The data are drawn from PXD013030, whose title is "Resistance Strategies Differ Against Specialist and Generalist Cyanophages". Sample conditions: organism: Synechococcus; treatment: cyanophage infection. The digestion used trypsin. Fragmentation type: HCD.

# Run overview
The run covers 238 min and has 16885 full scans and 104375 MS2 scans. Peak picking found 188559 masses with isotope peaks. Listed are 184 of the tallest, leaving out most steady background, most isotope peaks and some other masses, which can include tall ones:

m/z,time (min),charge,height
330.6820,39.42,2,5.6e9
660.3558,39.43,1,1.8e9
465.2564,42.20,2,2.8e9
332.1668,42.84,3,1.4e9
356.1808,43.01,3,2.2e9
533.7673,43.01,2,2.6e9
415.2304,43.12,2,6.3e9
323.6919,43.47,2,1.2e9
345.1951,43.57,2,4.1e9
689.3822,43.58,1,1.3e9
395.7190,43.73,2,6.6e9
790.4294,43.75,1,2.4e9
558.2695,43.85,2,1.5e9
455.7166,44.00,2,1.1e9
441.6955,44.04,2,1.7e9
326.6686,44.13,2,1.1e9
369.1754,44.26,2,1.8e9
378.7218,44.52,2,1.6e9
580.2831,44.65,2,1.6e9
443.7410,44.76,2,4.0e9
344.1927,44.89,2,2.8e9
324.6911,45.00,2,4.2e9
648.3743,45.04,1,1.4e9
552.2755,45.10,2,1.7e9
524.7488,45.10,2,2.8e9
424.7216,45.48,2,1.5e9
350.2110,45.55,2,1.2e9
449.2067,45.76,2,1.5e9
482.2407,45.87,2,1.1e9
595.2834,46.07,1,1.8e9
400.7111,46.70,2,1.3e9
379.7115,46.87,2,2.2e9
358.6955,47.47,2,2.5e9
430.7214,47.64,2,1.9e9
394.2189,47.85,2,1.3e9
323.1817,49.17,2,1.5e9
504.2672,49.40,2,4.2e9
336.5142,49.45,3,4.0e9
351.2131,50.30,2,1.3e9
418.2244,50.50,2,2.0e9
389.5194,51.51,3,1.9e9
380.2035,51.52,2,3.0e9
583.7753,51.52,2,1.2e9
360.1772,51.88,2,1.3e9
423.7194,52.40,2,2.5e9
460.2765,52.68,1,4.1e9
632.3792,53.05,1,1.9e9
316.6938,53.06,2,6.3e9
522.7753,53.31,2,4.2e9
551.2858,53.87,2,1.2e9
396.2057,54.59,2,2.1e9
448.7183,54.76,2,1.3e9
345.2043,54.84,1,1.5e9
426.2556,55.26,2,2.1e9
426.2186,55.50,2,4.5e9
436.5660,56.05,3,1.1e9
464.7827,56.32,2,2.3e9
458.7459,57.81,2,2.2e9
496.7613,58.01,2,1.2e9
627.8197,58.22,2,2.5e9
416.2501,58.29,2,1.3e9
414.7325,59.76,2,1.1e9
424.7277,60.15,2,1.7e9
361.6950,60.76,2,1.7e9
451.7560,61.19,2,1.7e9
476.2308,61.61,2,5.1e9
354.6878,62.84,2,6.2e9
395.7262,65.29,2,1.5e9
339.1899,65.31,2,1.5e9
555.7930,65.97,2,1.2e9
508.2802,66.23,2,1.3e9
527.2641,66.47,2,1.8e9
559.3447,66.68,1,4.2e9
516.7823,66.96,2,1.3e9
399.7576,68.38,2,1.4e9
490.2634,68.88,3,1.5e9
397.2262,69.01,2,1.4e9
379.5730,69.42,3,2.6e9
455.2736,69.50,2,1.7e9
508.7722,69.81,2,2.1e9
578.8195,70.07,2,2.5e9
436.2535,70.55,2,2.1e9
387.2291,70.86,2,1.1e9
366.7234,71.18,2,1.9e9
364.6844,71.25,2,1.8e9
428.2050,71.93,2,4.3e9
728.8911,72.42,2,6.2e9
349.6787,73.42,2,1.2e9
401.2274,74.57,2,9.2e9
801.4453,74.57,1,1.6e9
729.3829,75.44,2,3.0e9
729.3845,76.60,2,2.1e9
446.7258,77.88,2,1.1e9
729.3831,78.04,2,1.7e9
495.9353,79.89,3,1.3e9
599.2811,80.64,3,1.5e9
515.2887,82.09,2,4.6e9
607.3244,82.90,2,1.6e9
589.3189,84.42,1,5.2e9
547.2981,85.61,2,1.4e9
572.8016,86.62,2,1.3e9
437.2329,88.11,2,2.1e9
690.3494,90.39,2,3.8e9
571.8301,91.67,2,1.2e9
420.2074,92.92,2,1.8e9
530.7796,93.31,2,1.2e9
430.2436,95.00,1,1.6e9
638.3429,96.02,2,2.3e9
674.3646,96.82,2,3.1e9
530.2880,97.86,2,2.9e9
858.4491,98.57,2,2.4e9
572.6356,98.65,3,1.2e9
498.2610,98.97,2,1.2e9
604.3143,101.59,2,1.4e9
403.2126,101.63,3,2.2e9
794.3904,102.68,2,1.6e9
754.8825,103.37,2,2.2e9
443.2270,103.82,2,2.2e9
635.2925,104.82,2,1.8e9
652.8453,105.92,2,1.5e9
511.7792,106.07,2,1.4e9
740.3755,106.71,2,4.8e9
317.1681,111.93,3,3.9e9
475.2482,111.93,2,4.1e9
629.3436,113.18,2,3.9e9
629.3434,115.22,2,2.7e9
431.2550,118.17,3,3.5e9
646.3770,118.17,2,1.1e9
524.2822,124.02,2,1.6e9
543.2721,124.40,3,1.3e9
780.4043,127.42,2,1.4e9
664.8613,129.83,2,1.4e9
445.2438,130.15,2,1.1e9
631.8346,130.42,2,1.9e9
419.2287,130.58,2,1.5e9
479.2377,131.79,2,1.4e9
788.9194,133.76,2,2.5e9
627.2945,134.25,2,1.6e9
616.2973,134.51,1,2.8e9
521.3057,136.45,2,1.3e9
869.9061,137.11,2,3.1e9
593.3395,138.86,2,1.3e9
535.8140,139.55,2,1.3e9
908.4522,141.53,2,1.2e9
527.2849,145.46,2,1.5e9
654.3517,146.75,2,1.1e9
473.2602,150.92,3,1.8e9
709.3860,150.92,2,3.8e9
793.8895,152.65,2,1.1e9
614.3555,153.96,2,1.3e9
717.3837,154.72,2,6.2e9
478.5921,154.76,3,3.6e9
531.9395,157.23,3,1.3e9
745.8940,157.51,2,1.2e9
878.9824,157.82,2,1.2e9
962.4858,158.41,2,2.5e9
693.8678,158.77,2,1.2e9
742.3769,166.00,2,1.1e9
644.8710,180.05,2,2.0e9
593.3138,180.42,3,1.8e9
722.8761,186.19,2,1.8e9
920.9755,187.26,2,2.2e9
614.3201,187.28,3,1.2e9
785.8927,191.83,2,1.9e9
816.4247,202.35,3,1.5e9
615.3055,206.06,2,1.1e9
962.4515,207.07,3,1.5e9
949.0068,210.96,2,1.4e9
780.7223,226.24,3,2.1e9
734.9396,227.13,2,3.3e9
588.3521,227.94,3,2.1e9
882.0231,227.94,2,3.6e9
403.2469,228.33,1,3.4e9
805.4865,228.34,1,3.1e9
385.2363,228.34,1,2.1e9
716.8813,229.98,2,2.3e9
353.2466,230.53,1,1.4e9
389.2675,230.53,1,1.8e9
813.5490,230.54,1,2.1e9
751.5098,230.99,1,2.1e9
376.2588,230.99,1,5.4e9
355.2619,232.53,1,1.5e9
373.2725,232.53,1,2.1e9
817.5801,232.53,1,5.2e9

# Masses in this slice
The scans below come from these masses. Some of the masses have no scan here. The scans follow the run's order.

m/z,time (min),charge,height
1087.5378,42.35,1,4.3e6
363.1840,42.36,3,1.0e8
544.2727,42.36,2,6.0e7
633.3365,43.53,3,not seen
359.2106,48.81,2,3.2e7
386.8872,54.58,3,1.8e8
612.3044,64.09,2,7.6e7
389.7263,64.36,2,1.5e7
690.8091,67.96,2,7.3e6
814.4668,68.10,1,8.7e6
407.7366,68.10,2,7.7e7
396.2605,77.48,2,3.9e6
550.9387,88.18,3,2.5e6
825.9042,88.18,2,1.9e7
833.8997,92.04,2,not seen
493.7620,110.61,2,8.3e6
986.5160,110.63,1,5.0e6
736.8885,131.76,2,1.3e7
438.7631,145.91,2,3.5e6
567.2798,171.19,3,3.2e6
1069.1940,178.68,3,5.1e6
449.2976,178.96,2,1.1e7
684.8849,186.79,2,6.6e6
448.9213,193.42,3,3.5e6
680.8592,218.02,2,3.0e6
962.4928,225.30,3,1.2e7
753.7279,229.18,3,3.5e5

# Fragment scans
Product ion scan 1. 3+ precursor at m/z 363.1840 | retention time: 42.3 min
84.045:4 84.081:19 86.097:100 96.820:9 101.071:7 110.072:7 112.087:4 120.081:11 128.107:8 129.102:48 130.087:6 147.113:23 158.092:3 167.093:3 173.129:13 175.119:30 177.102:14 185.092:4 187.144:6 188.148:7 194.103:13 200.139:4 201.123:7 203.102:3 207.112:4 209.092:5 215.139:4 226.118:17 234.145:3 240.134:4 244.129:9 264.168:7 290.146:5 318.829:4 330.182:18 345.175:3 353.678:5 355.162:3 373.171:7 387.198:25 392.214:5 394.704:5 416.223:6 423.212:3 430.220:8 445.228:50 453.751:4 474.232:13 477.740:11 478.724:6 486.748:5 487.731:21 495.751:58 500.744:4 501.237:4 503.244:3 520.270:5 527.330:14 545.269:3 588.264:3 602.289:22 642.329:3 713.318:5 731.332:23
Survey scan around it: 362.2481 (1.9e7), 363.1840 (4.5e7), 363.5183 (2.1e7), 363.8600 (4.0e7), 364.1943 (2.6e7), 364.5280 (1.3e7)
Assignments: 175.119 y1 +R, 290.146 y2 +D, 387.198 y3 +P, 194.103 y3++, 474.232 y4 +S, 545.269 y5 +A, 602.289 y6 +G, 731.332 y7 +E, 430.220 y8++ +K, 487.731 y9++ +D, 158.092 y1-NH3, 713.318 y7-H2O, 478.724 y9-H2O++, 201.123 a2, 355.162 int DKE-H2O, 373.171 int DKE, 84.045 immonium E-H2O, 84.081 immonium K-NH3, 86.097 immonium L/I, 112.087 immonium R-NH3
Leading candidate: IDKEGASPDR
Certainty: confident

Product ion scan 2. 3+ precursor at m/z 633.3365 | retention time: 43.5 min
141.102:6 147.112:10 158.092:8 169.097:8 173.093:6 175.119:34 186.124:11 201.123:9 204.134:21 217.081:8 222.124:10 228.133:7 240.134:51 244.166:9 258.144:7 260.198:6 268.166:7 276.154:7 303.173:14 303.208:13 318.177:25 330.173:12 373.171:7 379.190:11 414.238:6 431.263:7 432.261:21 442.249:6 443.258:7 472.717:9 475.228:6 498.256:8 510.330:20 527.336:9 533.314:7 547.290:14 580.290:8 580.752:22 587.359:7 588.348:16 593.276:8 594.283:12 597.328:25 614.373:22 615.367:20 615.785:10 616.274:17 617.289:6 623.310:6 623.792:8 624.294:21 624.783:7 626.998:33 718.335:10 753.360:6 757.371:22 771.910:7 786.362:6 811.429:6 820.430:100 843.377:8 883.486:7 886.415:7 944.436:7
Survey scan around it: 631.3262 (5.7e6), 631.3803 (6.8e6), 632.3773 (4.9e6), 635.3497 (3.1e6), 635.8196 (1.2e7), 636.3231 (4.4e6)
Assignments: 147.112 y1 +K, 276.154 y2 +E, 757.371 y7, 379.190 y7++, 886.415 y8 +E, 771.910 y14++, 820.430 y15++ +P, 547.290 y15+++, 258.144 b2 +EK, 883.486 b8, 442.249 b8++, 811.429 b15++, 240.134 b2-H2O, 169.097 b3-H2O++, 626.998 precursor-H2O+++, 498.256 int PATEV
Leading candidate: EKPATEVKKEPPASEEK with an M+1 precursor
Certainty: likely

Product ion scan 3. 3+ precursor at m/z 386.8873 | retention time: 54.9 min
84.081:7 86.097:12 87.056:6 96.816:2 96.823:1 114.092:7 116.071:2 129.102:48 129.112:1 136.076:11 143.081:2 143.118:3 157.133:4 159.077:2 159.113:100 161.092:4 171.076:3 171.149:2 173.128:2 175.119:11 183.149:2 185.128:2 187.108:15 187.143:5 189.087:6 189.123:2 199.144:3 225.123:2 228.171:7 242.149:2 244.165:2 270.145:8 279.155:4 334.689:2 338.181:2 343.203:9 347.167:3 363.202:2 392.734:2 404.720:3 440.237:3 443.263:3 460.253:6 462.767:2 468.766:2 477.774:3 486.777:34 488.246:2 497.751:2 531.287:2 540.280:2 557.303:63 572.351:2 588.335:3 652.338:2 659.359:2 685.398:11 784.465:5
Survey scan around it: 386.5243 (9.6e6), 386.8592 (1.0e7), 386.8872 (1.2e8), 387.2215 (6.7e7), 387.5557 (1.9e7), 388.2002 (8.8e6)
Assignments: 175.119 y1 +R, 347.167 y3 +GD, 460.253 y4 +L, 557.303 y5 +P, 279.155 y5++, 685.398 y6 +K, 343.203 y6++, 784.465 y7 +V, 392.734 y7++, 443.263 y8++ +T, 486.777 y9++ +S, 187.108 b2 +SV, 540.280 y5-NH3, 334.689 y6-NH3++, 477.774 y9-H2O++, 159.113 a2, 161.092 int ST-CO, 171.076 int ST-H2O, 189.087 int ST, 228.171 int VK, 84.081 immonium K-NH3, 86.097 immonium L/I, 129.112 immonium R
Leading candidate: SVSTVKPLGDR
Certainty: confident

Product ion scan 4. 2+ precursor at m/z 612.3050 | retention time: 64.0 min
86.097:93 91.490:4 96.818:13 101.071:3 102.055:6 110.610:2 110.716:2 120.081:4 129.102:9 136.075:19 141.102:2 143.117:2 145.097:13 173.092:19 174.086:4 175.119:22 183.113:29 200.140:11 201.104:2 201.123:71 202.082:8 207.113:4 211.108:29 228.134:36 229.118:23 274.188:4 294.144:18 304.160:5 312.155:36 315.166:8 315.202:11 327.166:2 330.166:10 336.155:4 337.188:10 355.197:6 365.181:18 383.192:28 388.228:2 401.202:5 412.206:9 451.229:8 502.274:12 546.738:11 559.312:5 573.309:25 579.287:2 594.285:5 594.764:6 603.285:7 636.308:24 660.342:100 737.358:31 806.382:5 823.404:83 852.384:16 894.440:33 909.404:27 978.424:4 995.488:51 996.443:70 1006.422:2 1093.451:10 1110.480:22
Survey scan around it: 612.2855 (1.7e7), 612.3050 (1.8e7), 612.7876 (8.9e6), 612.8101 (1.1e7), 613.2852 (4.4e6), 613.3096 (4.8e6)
Assignments: 175.119 y1 +R, 274.188 y2 +V, 388.228 y3 +N, 502.274 y4 +N, 573.309 y5 +A, 660.342 y6 +S, 823.404 y7 +Y, 412.206 y7++, 894.440 y8 +A, 995.488 y9 +T, 229.118 b2 +EV, 330.166 b3 +T, 401.202 b4 +A, 806.382 y7-NH3, 211.108 b2-H2O, 312.155 b3-H2O, 383.192 b4-H2O, 102.055 a1, 201.123 a2, 145.097 int TA-CO, 173.092 int TA, 336.155 int TAY, 136.075 immonium Y
Leading candidate: EVTAYSANNVR
Certainty: confident

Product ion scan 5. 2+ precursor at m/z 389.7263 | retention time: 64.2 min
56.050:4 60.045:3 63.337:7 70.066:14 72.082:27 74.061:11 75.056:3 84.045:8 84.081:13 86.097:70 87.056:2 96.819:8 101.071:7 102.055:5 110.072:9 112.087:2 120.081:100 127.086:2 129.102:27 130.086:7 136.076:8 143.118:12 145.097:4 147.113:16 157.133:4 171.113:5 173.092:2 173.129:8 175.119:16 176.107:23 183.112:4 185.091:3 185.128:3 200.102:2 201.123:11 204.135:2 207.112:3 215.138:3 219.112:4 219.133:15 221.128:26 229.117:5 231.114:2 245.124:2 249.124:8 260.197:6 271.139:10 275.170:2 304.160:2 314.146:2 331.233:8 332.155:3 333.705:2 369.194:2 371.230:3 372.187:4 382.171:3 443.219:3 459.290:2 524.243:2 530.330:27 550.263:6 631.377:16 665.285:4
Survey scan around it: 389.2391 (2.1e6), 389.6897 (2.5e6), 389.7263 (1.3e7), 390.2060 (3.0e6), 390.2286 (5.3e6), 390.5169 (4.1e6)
Assignments: 147.113 y1 +K, 260.197 y2 +L, 331.233 y3 +A, 459.290 y4 +Q, 530.330 y5 +A, 631.377 y6 +T, 249.124 b2 +FT, 129.102 y1-H2O, 130.086 y1-NH3, 231.114 b2-H2O, 221.128 a2, 145.097 int TA-CO, 157.133 int AL-CO, 173.092 int TA, 185.128 int AL, 200.102 int AQ, 271.139 int AQA, 372.187 int TAQA, 74.061 immonium T, 84.045 immonium Q-NH3, 84.081 immonium K-NH3, 86.097 immonium L/I, 101.071 immonium Q, 120.081 immonium F
Leading candidate: FTAQALK
Certainty: confident

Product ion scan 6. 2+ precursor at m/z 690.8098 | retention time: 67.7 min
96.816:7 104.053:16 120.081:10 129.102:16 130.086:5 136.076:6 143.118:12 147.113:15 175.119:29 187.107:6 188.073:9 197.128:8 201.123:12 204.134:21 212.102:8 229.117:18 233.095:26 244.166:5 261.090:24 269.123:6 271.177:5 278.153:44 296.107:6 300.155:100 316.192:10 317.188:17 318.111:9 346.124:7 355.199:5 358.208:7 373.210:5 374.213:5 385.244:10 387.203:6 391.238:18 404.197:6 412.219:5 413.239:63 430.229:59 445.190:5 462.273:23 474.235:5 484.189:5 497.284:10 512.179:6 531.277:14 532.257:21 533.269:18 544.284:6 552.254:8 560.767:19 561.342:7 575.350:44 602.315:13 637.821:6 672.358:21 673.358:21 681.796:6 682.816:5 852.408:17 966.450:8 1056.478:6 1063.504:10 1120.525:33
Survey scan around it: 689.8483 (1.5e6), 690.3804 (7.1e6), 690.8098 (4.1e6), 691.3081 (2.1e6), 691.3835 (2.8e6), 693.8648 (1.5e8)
Assignments: 147.113 y1 +K, 204.134 y2 +G, 430.229 y4 +PE, 531.277 y5 +T, 602.315 y6 +A, 852.408 y8 +YS, 966.450 y9 +N, 1063.504 y10 +P, 532.257 y10++, 1120.525 y11 +G, 560.767 y11++, 261.090 b2 +ME, 318.111 b3 +G, 129.102 y1-H2O, 130.086 y1-NH3, 187.107 y2-NH3, 412.219 y4-H2O, 552.254 y11-NH3++, 512.179 b5-NH3, 233.095 a2, 681.796 precursor-H2O++, 269.123 int GPN, 104.053 immonium M, 136.076 immonium Y
Leading candidate: MEGPNYSATPEGK
Certainty: confident

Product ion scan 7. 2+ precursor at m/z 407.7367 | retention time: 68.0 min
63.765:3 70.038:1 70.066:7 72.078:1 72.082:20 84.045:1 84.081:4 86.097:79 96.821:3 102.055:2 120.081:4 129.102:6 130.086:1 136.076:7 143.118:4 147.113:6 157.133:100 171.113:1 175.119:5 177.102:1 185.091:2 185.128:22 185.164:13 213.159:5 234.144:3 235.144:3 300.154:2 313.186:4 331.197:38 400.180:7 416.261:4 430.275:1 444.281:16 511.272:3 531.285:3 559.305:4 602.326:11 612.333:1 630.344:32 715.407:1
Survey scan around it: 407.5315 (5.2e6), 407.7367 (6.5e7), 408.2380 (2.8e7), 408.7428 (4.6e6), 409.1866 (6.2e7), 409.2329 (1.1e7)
Assignments: 147.113 y1 +K, 234.144 y2 +S, 331.197 y3 +P, 444.281 y4 +L, 559.305 y5 +D, 630.344 y6 +A, 185.128 b2 +AI, 129.102 y1-H2O, 130.086 y1-NH3, 313.186 y3-H2O, 612.333 y6-H2O, 157.133 a2, 185.091 int PS, 300.154 int IAD, 70.066 immonium P, 84.081 immonium K-NH3, 86.097 immonium L/I
Leading candidate: AIADLPSK
Certainty: confident

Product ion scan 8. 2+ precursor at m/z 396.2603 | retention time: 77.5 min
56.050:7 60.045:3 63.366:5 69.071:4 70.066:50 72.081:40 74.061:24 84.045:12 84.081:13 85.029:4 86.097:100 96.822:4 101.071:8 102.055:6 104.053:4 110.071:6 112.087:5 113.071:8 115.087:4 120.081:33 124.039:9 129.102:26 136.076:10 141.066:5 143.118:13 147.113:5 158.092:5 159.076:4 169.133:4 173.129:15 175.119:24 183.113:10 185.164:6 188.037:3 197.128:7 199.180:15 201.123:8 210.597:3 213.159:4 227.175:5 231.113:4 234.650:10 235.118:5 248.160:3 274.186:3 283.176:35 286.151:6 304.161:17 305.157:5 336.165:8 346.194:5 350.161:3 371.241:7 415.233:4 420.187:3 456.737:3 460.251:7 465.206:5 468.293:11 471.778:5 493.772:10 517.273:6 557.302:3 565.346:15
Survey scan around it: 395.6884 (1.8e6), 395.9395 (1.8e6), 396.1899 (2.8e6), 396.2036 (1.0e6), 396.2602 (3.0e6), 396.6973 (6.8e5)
Assignments: 175.119 y1 +R, 274.186 y2 +V, 371.241 y3 +P, 468.293 y4 +P, 234.650 y4++, 565.346 y5 +P, 283.176 y5++, 227.175 b2 +IL, 158.092 y1-NH3, 199.180 a2, 169.133 int PV-CO, 197.128 int PV, 70.066 immonium P, 72.081 immonium V, 86.097 immonium L/I, 112.087 immonium R-NH3
Leading candidate: ILPPPVR
Certainty: likely

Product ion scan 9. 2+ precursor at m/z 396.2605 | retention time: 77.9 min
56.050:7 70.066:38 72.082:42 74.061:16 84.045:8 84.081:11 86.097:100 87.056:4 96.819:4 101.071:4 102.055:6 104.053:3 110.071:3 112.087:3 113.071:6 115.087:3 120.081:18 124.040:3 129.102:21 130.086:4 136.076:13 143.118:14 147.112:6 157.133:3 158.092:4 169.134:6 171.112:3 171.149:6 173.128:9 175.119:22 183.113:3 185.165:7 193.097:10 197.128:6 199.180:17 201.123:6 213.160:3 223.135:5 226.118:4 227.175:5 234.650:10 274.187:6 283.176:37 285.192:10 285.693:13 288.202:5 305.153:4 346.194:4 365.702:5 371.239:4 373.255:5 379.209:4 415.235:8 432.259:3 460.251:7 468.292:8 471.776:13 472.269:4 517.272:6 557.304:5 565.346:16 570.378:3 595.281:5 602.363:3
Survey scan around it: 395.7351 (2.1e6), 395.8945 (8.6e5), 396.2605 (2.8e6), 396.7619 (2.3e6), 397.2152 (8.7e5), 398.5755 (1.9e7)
Assignments: 175.119 y1 +R, 274.187 y2 +V, 371.239 y3 +P, 468.292 y4 +P, 234.650 y4++, 565.346 y5 +P, 283.176 y5++, 227.175 b2 +IL, 158.092 y1-NH3, 199.180 a2, 169.134 int PV-CO, 197.128 int PV, 70.066 immonium P, 72.082 immonium V, 86.097 immonium L/I, 112.087 immonium R-NH3
Leading candidate: ILPPPVR
Certainty: likely

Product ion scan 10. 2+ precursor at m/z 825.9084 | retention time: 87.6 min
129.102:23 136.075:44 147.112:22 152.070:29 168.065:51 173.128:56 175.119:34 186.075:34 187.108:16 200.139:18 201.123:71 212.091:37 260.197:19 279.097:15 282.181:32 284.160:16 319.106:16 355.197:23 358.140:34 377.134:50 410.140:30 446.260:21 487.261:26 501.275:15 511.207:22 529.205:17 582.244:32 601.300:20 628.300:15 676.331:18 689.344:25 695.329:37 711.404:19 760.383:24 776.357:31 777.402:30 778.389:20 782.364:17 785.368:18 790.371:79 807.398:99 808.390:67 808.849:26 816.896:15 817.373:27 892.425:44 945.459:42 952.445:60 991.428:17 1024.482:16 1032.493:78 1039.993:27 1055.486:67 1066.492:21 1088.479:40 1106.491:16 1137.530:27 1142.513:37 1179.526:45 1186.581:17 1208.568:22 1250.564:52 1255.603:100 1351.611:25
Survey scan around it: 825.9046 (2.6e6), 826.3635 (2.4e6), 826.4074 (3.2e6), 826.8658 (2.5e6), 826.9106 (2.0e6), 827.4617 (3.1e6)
Assignments: 147.112 y1 +K, 260.197 y2 +L, 446.260 y4 +GE, 689.344 y6 +NE, 760.383 y7 +A, 945.459 y9 +GQ, 1032.493 y10 +S, 1179.526 y11 +M[Oxidation], 1250.564 y12 +A, 1351.611 y13 +T, 187.108 b2 +VS, 129.102 y1-H2O, 282.181 b3-H2O, 601.300 b6-H2O, 816.896 precursor-H2O++
Leading candidate: VSLTAM[Oxidation]SGQANEGELK
Certainty: probable

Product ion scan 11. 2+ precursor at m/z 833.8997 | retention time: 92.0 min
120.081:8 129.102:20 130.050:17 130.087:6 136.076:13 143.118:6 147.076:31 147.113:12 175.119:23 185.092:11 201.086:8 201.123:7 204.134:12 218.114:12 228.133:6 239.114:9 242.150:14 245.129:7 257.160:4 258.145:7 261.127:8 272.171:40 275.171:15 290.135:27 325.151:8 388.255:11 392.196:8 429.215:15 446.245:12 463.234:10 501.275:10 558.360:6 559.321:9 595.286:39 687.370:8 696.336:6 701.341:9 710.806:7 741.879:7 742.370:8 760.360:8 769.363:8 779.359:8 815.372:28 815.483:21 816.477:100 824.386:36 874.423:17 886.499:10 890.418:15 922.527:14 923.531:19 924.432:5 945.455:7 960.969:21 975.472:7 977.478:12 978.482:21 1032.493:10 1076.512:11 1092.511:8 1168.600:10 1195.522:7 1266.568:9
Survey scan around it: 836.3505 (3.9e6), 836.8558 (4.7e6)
Assignments: 147.113 y1 +K, 945.455 y9, 1032.493 y10 +S, 1195.522 y11 +M[Dioxidation], 1266.568 y12 +A, 779.359 b8, 129.102 y1-H2O, 130.087 y1-NH3, 742.370 y7-H2O
Leading candidate: VSLTAM[Dioxidation]SGQANEGELK
Certainty: possible

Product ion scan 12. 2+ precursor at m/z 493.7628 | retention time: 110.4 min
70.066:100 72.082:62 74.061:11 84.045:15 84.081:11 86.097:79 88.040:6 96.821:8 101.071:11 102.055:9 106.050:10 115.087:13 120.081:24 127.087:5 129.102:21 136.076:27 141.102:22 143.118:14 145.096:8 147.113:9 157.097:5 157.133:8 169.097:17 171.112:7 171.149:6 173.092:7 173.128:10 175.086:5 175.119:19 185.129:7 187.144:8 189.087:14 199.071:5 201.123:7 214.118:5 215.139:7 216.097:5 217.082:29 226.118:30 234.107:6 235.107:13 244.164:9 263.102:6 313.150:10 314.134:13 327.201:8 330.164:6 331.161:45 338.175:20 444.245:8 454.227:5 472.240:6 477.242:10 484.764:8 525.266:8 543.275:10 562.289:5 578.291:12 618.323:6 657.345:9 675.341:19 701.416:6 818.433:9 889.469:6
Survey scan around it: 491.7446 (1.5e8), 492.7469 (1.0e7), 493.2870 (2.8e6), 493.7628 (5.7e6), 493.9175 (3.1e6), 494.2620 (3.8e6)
Assignments: 106.050 y1 +S, 234.107 y2 +Q, 331.161 y3 +P, 444.245 y4 +L, 217.082 b2 +SE, 330.164 b3 +L, 472.240 b5 +AA, 543.275 b6 +A, 88.040 y1-H2O, 216.097 y2-H2O, 313.150 y3-H2O, 314.134 y3-NH3, 199.071 b2-H2O, 454.227 b5-H2O, 525.266 b6-H2O, 189.087 a2, 157.133 int LA-CO, 185.129 int LA, 214.118 int AAA, 226.118 int PQ, 327.201 int LAAA, 70.066 immonium P, 84.045 immonium E-H2O, 86.097 immonium L/I, 101.071 immonium Q, 102.055 immonium E
Leading candidate: SELAAALPQS
Certainty: confident

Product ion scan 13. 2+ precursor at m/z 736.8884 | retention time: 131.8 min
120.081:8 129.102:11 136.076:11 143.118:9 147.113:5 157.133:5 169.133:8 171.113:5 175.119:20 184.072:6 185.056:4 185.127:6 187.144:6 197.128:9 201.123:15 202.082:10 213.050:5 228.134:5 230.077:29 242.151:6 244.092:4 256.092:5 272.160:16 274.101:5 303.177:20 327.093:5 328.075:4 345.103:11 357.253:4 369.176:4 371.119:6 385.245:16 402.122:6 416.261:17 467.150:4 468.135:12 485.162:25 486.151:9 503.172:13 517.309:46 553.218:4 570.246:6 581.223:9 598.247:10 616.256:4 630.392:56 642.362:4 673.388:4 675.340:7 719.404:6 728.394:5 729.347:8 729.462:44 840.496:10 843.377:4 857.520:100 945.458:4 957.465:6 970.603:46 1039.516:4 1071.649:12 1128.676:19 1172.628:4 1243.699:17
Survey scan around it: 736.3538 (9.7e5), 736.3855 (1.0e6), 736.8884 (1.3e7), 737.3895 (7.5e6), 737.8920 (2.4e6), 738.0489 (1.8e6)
Assignments: 175.119 y1 +R, 303.177 y2 +Q, 416.261 y3 +I, 517.309 y4 +T, 630.392 y5 +L, 729.462 y6 +V, 857.520 y7 +Q, 970.603 y8 +I, 1071.649 y9 +T, 1128.676 y10 +G, 1243.699 y11 +D, 230.077 b2 +ND, 345.103 b3 +D, 402.122 b4 +G, 503.172 b5 +T, 616.256 b6 +I, 843.377 b8 +QV, 840.496 y7-NH3, 213.050 b2-NH3, 327.093 b3-H2O, 328.075 b3-NH3, 485.162 b5-H2O, 486.151 b5-NH3, 598.247 b6-H2O, 202.082 a2, 228.134 int QV, 242.151 int IQ, 256.092 int DGT-H2O, 272.160 int GTI, 274.101 int DGT
Leading candidate: NDDGTIQVLTIQR
Certainty: confident

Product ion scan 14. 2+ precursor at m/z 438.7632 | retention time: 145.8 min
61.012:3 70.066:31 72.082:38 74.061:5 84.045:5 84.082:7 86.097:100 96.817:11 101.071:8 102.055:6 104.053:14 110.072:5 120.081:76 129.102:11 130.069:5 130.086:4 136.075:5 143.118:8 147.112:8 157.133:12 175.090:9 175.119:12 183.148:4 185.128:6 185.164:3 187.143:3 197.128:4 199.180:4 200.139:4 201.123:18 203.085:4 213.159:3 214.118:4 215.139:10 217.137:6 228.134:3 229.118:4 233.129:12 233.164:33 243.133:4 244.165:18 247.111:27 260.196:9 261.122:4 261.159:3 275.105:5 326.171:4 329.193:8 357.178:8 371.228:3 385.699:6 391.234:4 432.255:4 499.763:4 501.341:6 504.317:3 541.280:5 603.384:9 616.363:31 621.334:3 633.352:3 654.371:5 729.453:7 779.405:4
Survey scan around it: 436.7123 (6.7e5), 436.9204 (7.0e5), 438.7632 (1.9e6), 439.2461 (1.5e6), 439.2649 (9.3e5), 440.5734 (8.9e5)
Assignments: 147.112 y1 +K, 260.196 y2 +L, 501.341 y4 +LQ, 616.363 y5 +D, 729.453 y6 +L, 261.159 b2 +FL, 129.102 y1-H2O, 130.086 y1-NH3, 371.228 y3-NH3, 233.164 a2, 201.123 int LD-CO, 229.118 int LD, 357.178 int DLQ, 84.045 immonium Q-NH3, 84.082 immonium K-NH3, 86.097 immonium L/I, 101.071 immonium Q, 120.081 immonium F
Leading candidate: FLDLQLK
Certainty: likely

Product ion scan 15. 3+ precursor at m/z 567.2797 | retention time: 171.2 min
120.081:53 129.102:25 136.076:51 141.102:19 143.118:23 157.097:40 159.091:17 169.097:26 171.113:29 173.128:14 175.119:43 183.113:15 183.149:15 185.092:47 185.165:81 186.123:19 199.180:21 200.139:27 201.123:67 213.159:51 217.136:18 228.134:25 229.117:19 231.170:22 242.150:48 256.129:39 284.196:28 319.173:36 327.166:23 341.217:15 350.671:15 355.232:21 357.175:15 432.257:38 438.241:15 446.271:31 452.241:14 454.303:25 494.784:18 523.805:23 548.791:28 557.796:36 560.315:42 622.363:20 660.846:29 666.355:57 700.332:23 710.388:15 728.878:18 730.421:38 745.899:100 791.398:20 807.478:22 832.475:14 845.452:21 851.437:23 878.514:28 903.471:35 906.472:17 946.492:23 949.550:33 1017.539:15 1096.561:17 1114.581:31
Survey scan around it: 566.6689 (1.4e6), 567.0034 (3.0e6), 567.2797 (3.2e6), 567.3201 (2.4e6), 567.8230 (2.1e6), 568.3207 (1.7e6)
Assignments: 175.119 y1 +R, 446.271 y4 +SLA, 666.355 y6 +GY, 851.437 y8 +GQ, 229.117 b2 +DL, 357.175 b3 +Q, 201.123 a2, 136.076 immonium Y, 159.091 immonium W
Leading candidate: DLQAWYAGQGYSLAR with an M+1 precursor
Certainty: probable

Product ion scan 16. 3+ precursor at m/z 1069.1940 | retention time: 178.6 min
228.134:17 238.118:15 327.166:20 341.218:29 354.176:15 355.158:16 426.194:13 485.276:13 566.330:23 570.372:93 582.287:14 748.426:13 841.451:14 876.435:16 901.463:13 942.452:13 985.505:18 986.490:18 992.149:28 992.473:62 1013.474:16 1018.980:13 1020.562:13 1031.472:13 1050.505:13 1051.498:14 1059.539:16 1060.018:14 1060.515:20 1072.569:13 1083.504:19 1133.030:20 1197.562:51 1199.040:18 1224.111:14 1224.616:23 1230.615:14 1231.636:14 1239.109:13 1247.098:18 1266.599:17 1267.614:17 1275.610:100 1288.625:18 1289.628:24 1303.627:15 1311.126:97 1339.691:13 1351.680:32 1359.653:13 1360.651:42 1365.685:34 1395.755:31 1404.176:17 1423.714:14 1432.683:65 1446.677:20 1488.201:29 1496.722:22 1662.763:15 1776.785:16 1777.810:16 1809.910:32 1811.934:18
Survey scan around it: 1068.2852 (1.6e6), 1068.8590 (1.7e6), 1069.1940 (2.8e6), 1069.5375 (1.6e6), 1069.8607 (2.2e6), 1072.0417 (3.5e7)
Assignments: 570.372 y5, 985.505 y9, 1288.625 y12 +STD, 1446.677 y14 +GT, 1662.763 y16 +SE, 1776.785 y17 +N, 1018.980 y19++ +FL, 1083.504 y20++ +E, 1133.030 y21++ +V, 1197.562 y22++ +E, 1247.098 y23++ +V, 1275.610 y24++ +G, 1311.126 y25++ +A, 1360.651 y26++ +V, 1404.176 y27++ +S, 1432.683 y28++ +G, 1496.722 y29++ +Q, 341.218 b3 +LVQ, 485.276 b5 +GS, 1266.599 y24-H2O++, 1488.201 y29-NH3++, 566.330 b6-H2O, 228.134 int VQ, 1289.628 y12 M+1
Leading candidate: LVQGSVAGVEVEFLNSEGTSTDENGDPIRGK with an M+1 precursor
Certainty: confident

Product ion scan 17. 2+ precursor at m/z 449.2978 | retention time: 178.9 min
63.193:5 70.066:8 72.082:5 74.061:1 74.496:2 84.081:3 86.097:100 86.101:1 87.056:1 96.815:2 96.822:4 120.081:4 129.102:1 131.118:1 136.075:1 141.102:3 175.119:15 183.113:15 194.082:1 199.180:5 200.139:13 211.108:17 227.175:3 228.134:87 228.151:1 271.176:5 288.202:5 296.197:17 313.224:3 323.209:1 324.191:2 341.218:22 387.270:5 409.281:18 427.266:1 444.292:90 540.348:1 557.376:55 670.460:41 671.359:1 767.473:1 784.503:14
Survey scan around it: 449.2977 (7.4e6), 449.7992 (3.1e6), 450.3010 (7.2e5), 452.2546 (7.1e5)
Assignments: 175.119 y1 +R, 288.202 y2 +L, 387.270 y3 +V, 444.292 y4 +G, 557.376 y5 +L, 670.460 y6 +L, 784.503 y7 +N, 228.134 b2 +LN, 341.218 b3 +L, 271.176 y2-NH3, 427.266 y4-NH3, 540.348 y5-NH3, 767.473 y7-NH3, 211.108 b2-NH3, 323.209 b3-H2O, 324.191 b3-NH3, 200.139 a2, 313.224 a3, 199.180 int LL-CO, 227.175 int LL, 72.082 immonium V, 86.097 immonium L/I, 87.056 immonium N
Leading candidate: LNLLGVLR
Certainty: confident

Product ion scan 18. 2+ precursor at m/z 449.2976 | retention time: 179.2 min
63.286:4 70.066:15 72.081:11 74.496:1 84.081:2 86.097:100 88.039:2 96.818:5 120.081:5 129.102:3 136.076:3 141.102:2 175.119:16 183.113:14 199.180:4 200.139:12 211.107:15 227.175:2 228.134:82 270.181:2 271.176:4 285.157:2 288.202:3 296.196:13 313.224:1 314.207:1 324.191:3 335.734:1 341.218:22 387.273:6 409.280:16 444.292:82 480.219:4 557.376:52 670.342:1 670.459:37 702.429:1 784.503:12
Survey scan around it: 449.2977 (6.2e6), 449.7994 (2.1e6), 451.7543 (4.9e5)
The same precursor as scan 17 and at about the same time. Shared peaks include scan 17's b3, y1, y2, y3, y4, y5, y6 and y7.
Assignments: 175.119 y1 +R, 288.202 y2 +L, 387.273 y3 +V, 444.292 y4 +G, 557.376 y5 +L, 670.459 y6 +L, 335.734 y6++, 784.503 y7 +N, 228.134 b2 +LN, 341.218 b3 +L, 271.176 y2-NH3, 211.107 b2-NH3, 324.191 b3-NH3, 200.139 a2, 313.224 a3, 199.180 int LL-CO, 227.175 int LL, 270.181 int LGV, 72.081 immonium V, 86.097 immonium L/I
Leading candidate: LNLLGVLR
Certainty: confident

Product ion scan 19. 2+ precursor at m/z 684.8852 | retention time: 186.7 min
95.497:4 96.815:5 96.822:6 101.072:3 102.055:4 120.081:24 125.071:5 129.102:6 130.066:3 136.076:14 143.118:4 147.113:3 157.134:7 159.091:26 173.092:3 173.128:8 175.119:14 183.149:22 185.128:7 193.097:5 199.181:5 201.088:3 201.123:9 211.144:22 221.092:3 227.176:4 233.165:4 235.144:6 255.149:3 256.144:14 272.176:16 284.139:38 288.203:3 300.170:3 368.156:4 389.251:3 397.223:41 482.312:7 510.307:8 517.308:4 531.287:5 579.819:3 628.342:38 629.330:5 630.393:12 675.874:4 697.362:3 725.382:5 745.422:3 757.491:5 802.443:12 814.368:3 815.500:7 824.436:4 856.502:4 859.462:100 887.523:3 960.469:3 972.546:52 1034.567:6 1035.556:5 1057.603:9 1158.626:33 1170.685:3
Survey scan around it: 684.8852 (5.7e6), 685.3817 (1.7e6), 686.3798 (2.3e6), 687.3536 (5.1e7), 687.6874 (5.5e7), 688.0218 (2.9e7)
Assignments: 175.119 y1 +R, 288.203 y2 +L, 389.251 y3 +T, 517.308 y4 +Q, 630.393 y5 +L, 745.422 y6 +D, 802.443 y7 +G, 859.462 y8 +G, 972.546 y9 +I, 1158.626 y10 +W, 579.819 y10++, 628.342 y11++ +P, 211.144 b2 +LP, 397.223 b3 +W, 510.307 b4 +I, 183.149 a2, 482.312 a4, 675.874 precursor-H2O++, 256.144 int PW-CO, 272.176 int WI-CO, 284.139 int PW, 300.170 int WI, 101.072 immonium Q, 159.091 immonium W
Leading candidate: LPWIGGDLQTLR
Certainty: confident

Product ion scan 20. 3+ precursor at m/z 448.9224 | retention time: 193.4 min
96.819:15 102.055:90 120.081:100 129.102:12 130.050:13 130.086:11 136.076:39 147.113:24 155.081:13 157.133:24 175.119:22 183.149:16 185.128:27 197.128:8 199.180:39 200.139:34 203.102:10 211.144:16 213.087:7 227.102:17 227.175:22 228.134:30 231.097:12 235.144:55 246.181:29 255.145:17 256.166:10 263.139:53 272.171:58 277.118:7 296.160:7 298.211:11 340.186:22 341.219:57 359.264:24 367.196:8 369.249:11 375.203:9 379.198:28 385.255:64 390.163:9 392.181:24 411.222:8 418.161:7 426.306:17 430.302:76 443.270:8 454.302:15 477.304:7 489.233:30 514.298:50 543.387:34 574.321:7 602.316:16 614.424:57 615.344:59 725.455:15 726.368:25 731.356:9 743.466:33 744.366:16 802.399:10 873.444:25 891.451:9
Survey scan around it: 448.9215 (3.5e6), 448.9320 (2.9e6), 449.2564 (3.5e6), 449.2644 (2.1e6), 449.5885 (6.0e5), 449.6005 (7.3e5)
Assignments: 175.119 y1 +R, 272.171 y2 +P, 385.255 y3 +L, 514.298 y4 +E, 615.344 y5 +T, 891.451 y7 +FE, 227.175 b2 +LL, 341.219 b3 +N, 454.302 b4 +L, 255.145 y2-NH3, 873.444 y7-H2O, 199.180 a2, 426.306 a4, 340.186 int ELP, 375.203 int NLF, 102.055 immonium E, 120.081 immonium F
Leading candidate: LLNLFETELPR
Certainty: confident
Apparently also in the isolation window: VYEPLEAIALVK, charge 3, m/z 448.93; its peaks: 147.113 y1, 246.181 y2, 263.139 b2, 359.264 y3, 392.181 b3, 430.302 y4, 489.233 b4, 543.387 y5, 602.316 b5, 614.424 y6, 731.356 b6, 743.466 y7, 802.399 b7

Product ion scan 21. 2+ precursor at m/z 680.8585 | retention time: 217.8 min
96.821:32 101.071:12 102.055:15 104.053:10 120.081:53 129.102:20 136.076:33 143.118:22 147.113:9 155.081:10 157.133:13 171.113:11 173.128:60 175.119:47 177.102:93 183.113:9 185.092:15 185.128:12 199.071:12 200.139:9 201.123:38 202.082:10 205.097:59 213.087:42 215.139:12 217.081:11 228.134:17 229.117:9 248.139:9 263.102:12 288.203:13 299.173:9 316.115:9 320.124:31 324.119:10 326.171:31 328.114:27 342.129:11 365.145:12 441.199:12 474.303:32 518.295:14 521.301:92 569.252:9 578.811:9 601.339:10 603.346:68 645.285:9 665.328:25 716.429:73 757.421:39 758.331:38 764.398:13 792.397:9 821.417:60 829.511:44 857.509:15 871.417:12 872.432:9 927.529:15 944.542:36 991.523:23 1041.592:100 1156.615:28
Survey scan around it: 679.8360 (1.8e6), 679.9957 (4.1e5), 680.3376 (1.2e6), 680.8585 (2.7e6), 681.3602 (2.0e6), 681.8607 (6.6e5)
Assignments: 175.119 y1 +R, 288.203 y2 +L, 474.303 y4 +SV, 603.346 y5 +E, 716.429 y6 +L, 829.511 y7 +L, 944.542 y8 +D, 1041.592 y9 +P, 521.301 y9++, 1156.615 y10 +D, 578.811 y10++, 205.097 b2 +GF, 320.124 b3 +D, 645.285 b6 +PDL, 177.102 a2, 185.092 int DP-CO, 199.071 int ES-H2O, 201.123 int DL-CO, 213.087 int DP, 217.081 int ES, 229.117 int DL, 263.102 int FD, 326.171 int PDL, 328.114 int DPD, 441.199 int DPDL, 102.055 immonium E, 120.081 immonium F
Leading candidate: GFDPDLLESVLR
Certainty: confident

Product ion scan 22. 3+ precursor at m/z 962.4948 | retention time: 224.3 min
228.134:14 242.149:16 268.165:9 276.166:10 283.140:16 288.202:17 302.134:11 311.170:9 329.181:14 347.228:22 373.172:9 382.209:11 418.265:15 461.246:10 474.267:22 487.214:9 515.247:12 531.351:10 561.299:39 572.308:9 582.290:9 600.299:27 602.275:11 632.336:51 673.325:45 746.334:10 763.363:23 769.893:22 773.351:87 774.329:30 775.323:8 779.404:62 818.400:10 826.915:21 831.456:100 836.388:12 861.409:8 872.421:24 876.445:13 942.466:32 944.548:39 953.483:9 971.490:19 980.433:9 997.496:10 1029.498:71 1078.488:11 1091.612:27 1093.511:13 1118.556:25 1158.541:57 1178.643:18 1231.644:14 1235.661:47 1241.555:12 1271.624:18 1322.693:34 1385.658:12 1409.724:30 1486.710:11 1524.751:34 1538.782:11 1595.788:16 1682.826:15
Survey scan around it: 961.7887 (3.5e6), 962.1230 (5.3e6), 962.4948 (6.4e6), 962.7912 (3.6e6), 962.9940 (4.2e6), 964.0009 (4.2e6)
Assignments: 276.166 y2 +TR, 773.351 y7, 872.421 y8 +V, 971.490 y9 +V, 1118.556 y10 +F, 1231.644 y11 +L, 997.496 b10, 953.483 y9-H2O
Leading candidate: GAQGLAEEQLSNLGANVLFVVPGNNDTR with an M+2 precursor
Certainty: probable

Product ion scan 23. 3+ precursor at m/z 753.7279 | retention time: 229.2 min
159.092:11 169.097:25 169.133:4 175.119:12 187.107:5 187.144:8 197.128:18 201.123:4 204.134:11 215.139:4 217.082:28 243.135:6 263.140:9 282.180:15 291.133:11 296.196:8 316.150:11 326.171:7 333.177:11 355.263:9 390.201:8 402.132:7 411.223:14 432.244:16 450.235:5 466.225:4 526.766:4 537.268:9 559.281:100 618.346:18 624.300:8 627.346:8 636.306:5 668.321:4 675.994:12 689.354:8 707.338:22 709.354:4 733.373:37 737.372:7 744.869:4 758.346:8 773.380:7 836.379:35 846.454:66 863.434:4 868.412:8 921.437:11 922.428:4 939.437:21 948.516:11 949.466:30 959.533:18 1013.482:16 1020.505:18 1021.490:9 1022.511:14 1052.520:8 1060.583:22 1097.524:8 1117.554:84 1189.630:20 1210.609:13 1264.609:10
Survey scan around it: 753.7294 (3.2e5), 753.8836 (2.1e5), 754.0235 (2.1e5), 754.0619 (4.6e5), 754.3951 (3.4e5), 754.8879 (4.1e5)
Assignments: -
Leading candidate: not identified

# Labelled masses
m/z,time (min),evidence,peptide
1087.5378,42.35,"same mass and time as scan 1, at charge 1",IDKEGASPDR
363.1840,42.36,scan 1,IDKEGASPDR
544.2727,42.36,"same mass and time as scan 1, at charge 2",IDKEGASPDR
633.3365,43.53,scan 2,EKPATEVKKEPPASEEK with an M+1 precursor (uncertain)
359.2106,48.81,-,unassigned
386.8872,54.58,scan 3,SVSTVKPLGDR
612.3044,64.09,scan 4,EVTAYSANNVR
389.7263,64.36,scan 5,FTAQALK
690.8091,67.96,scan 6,MEGPNYSATPEGK
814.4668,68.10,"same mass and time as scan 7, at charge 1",AIADLPSK
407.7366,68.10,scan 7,AIADLPSK
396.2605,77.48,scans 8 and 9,ILPPPVR (uncertain)
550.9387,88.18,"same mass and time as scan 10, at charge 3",VSLTAM[Oxidation]SGQANEGELK
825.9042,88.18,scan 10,VSLTAM[Oxidation]SGQANEGELK
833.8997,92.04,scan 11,VSLTAM[Dioxidation]SGQANEGELK (only a guess)
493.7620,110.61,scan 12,SELAAALPQS
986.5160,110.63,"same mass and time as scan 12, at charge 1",SELAAALPQS
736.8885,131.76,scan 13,NDDGTIQVLTIQR
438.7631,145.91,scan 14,FLDLQLK (uncertain)
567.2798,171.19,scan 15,DLQAWYAGQGYSLAR with an M+1 precursor
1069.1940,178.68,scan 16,LVQGSVAGVEVEFLNSEGTSTDENGDPIRGK with an M+1 precursor
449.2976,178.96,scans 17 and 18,LNLLGVLR
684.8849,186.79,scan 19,LPWIGGDLQTLR
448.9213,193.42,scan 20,LLNLFETELPR
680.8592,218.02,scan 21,GFDPDLLESVLR
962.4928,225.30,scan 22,GAQGLAEEQLSNLGANVLFVVPGNNDTR with an M+2 precursor
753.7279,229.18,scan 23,unassigned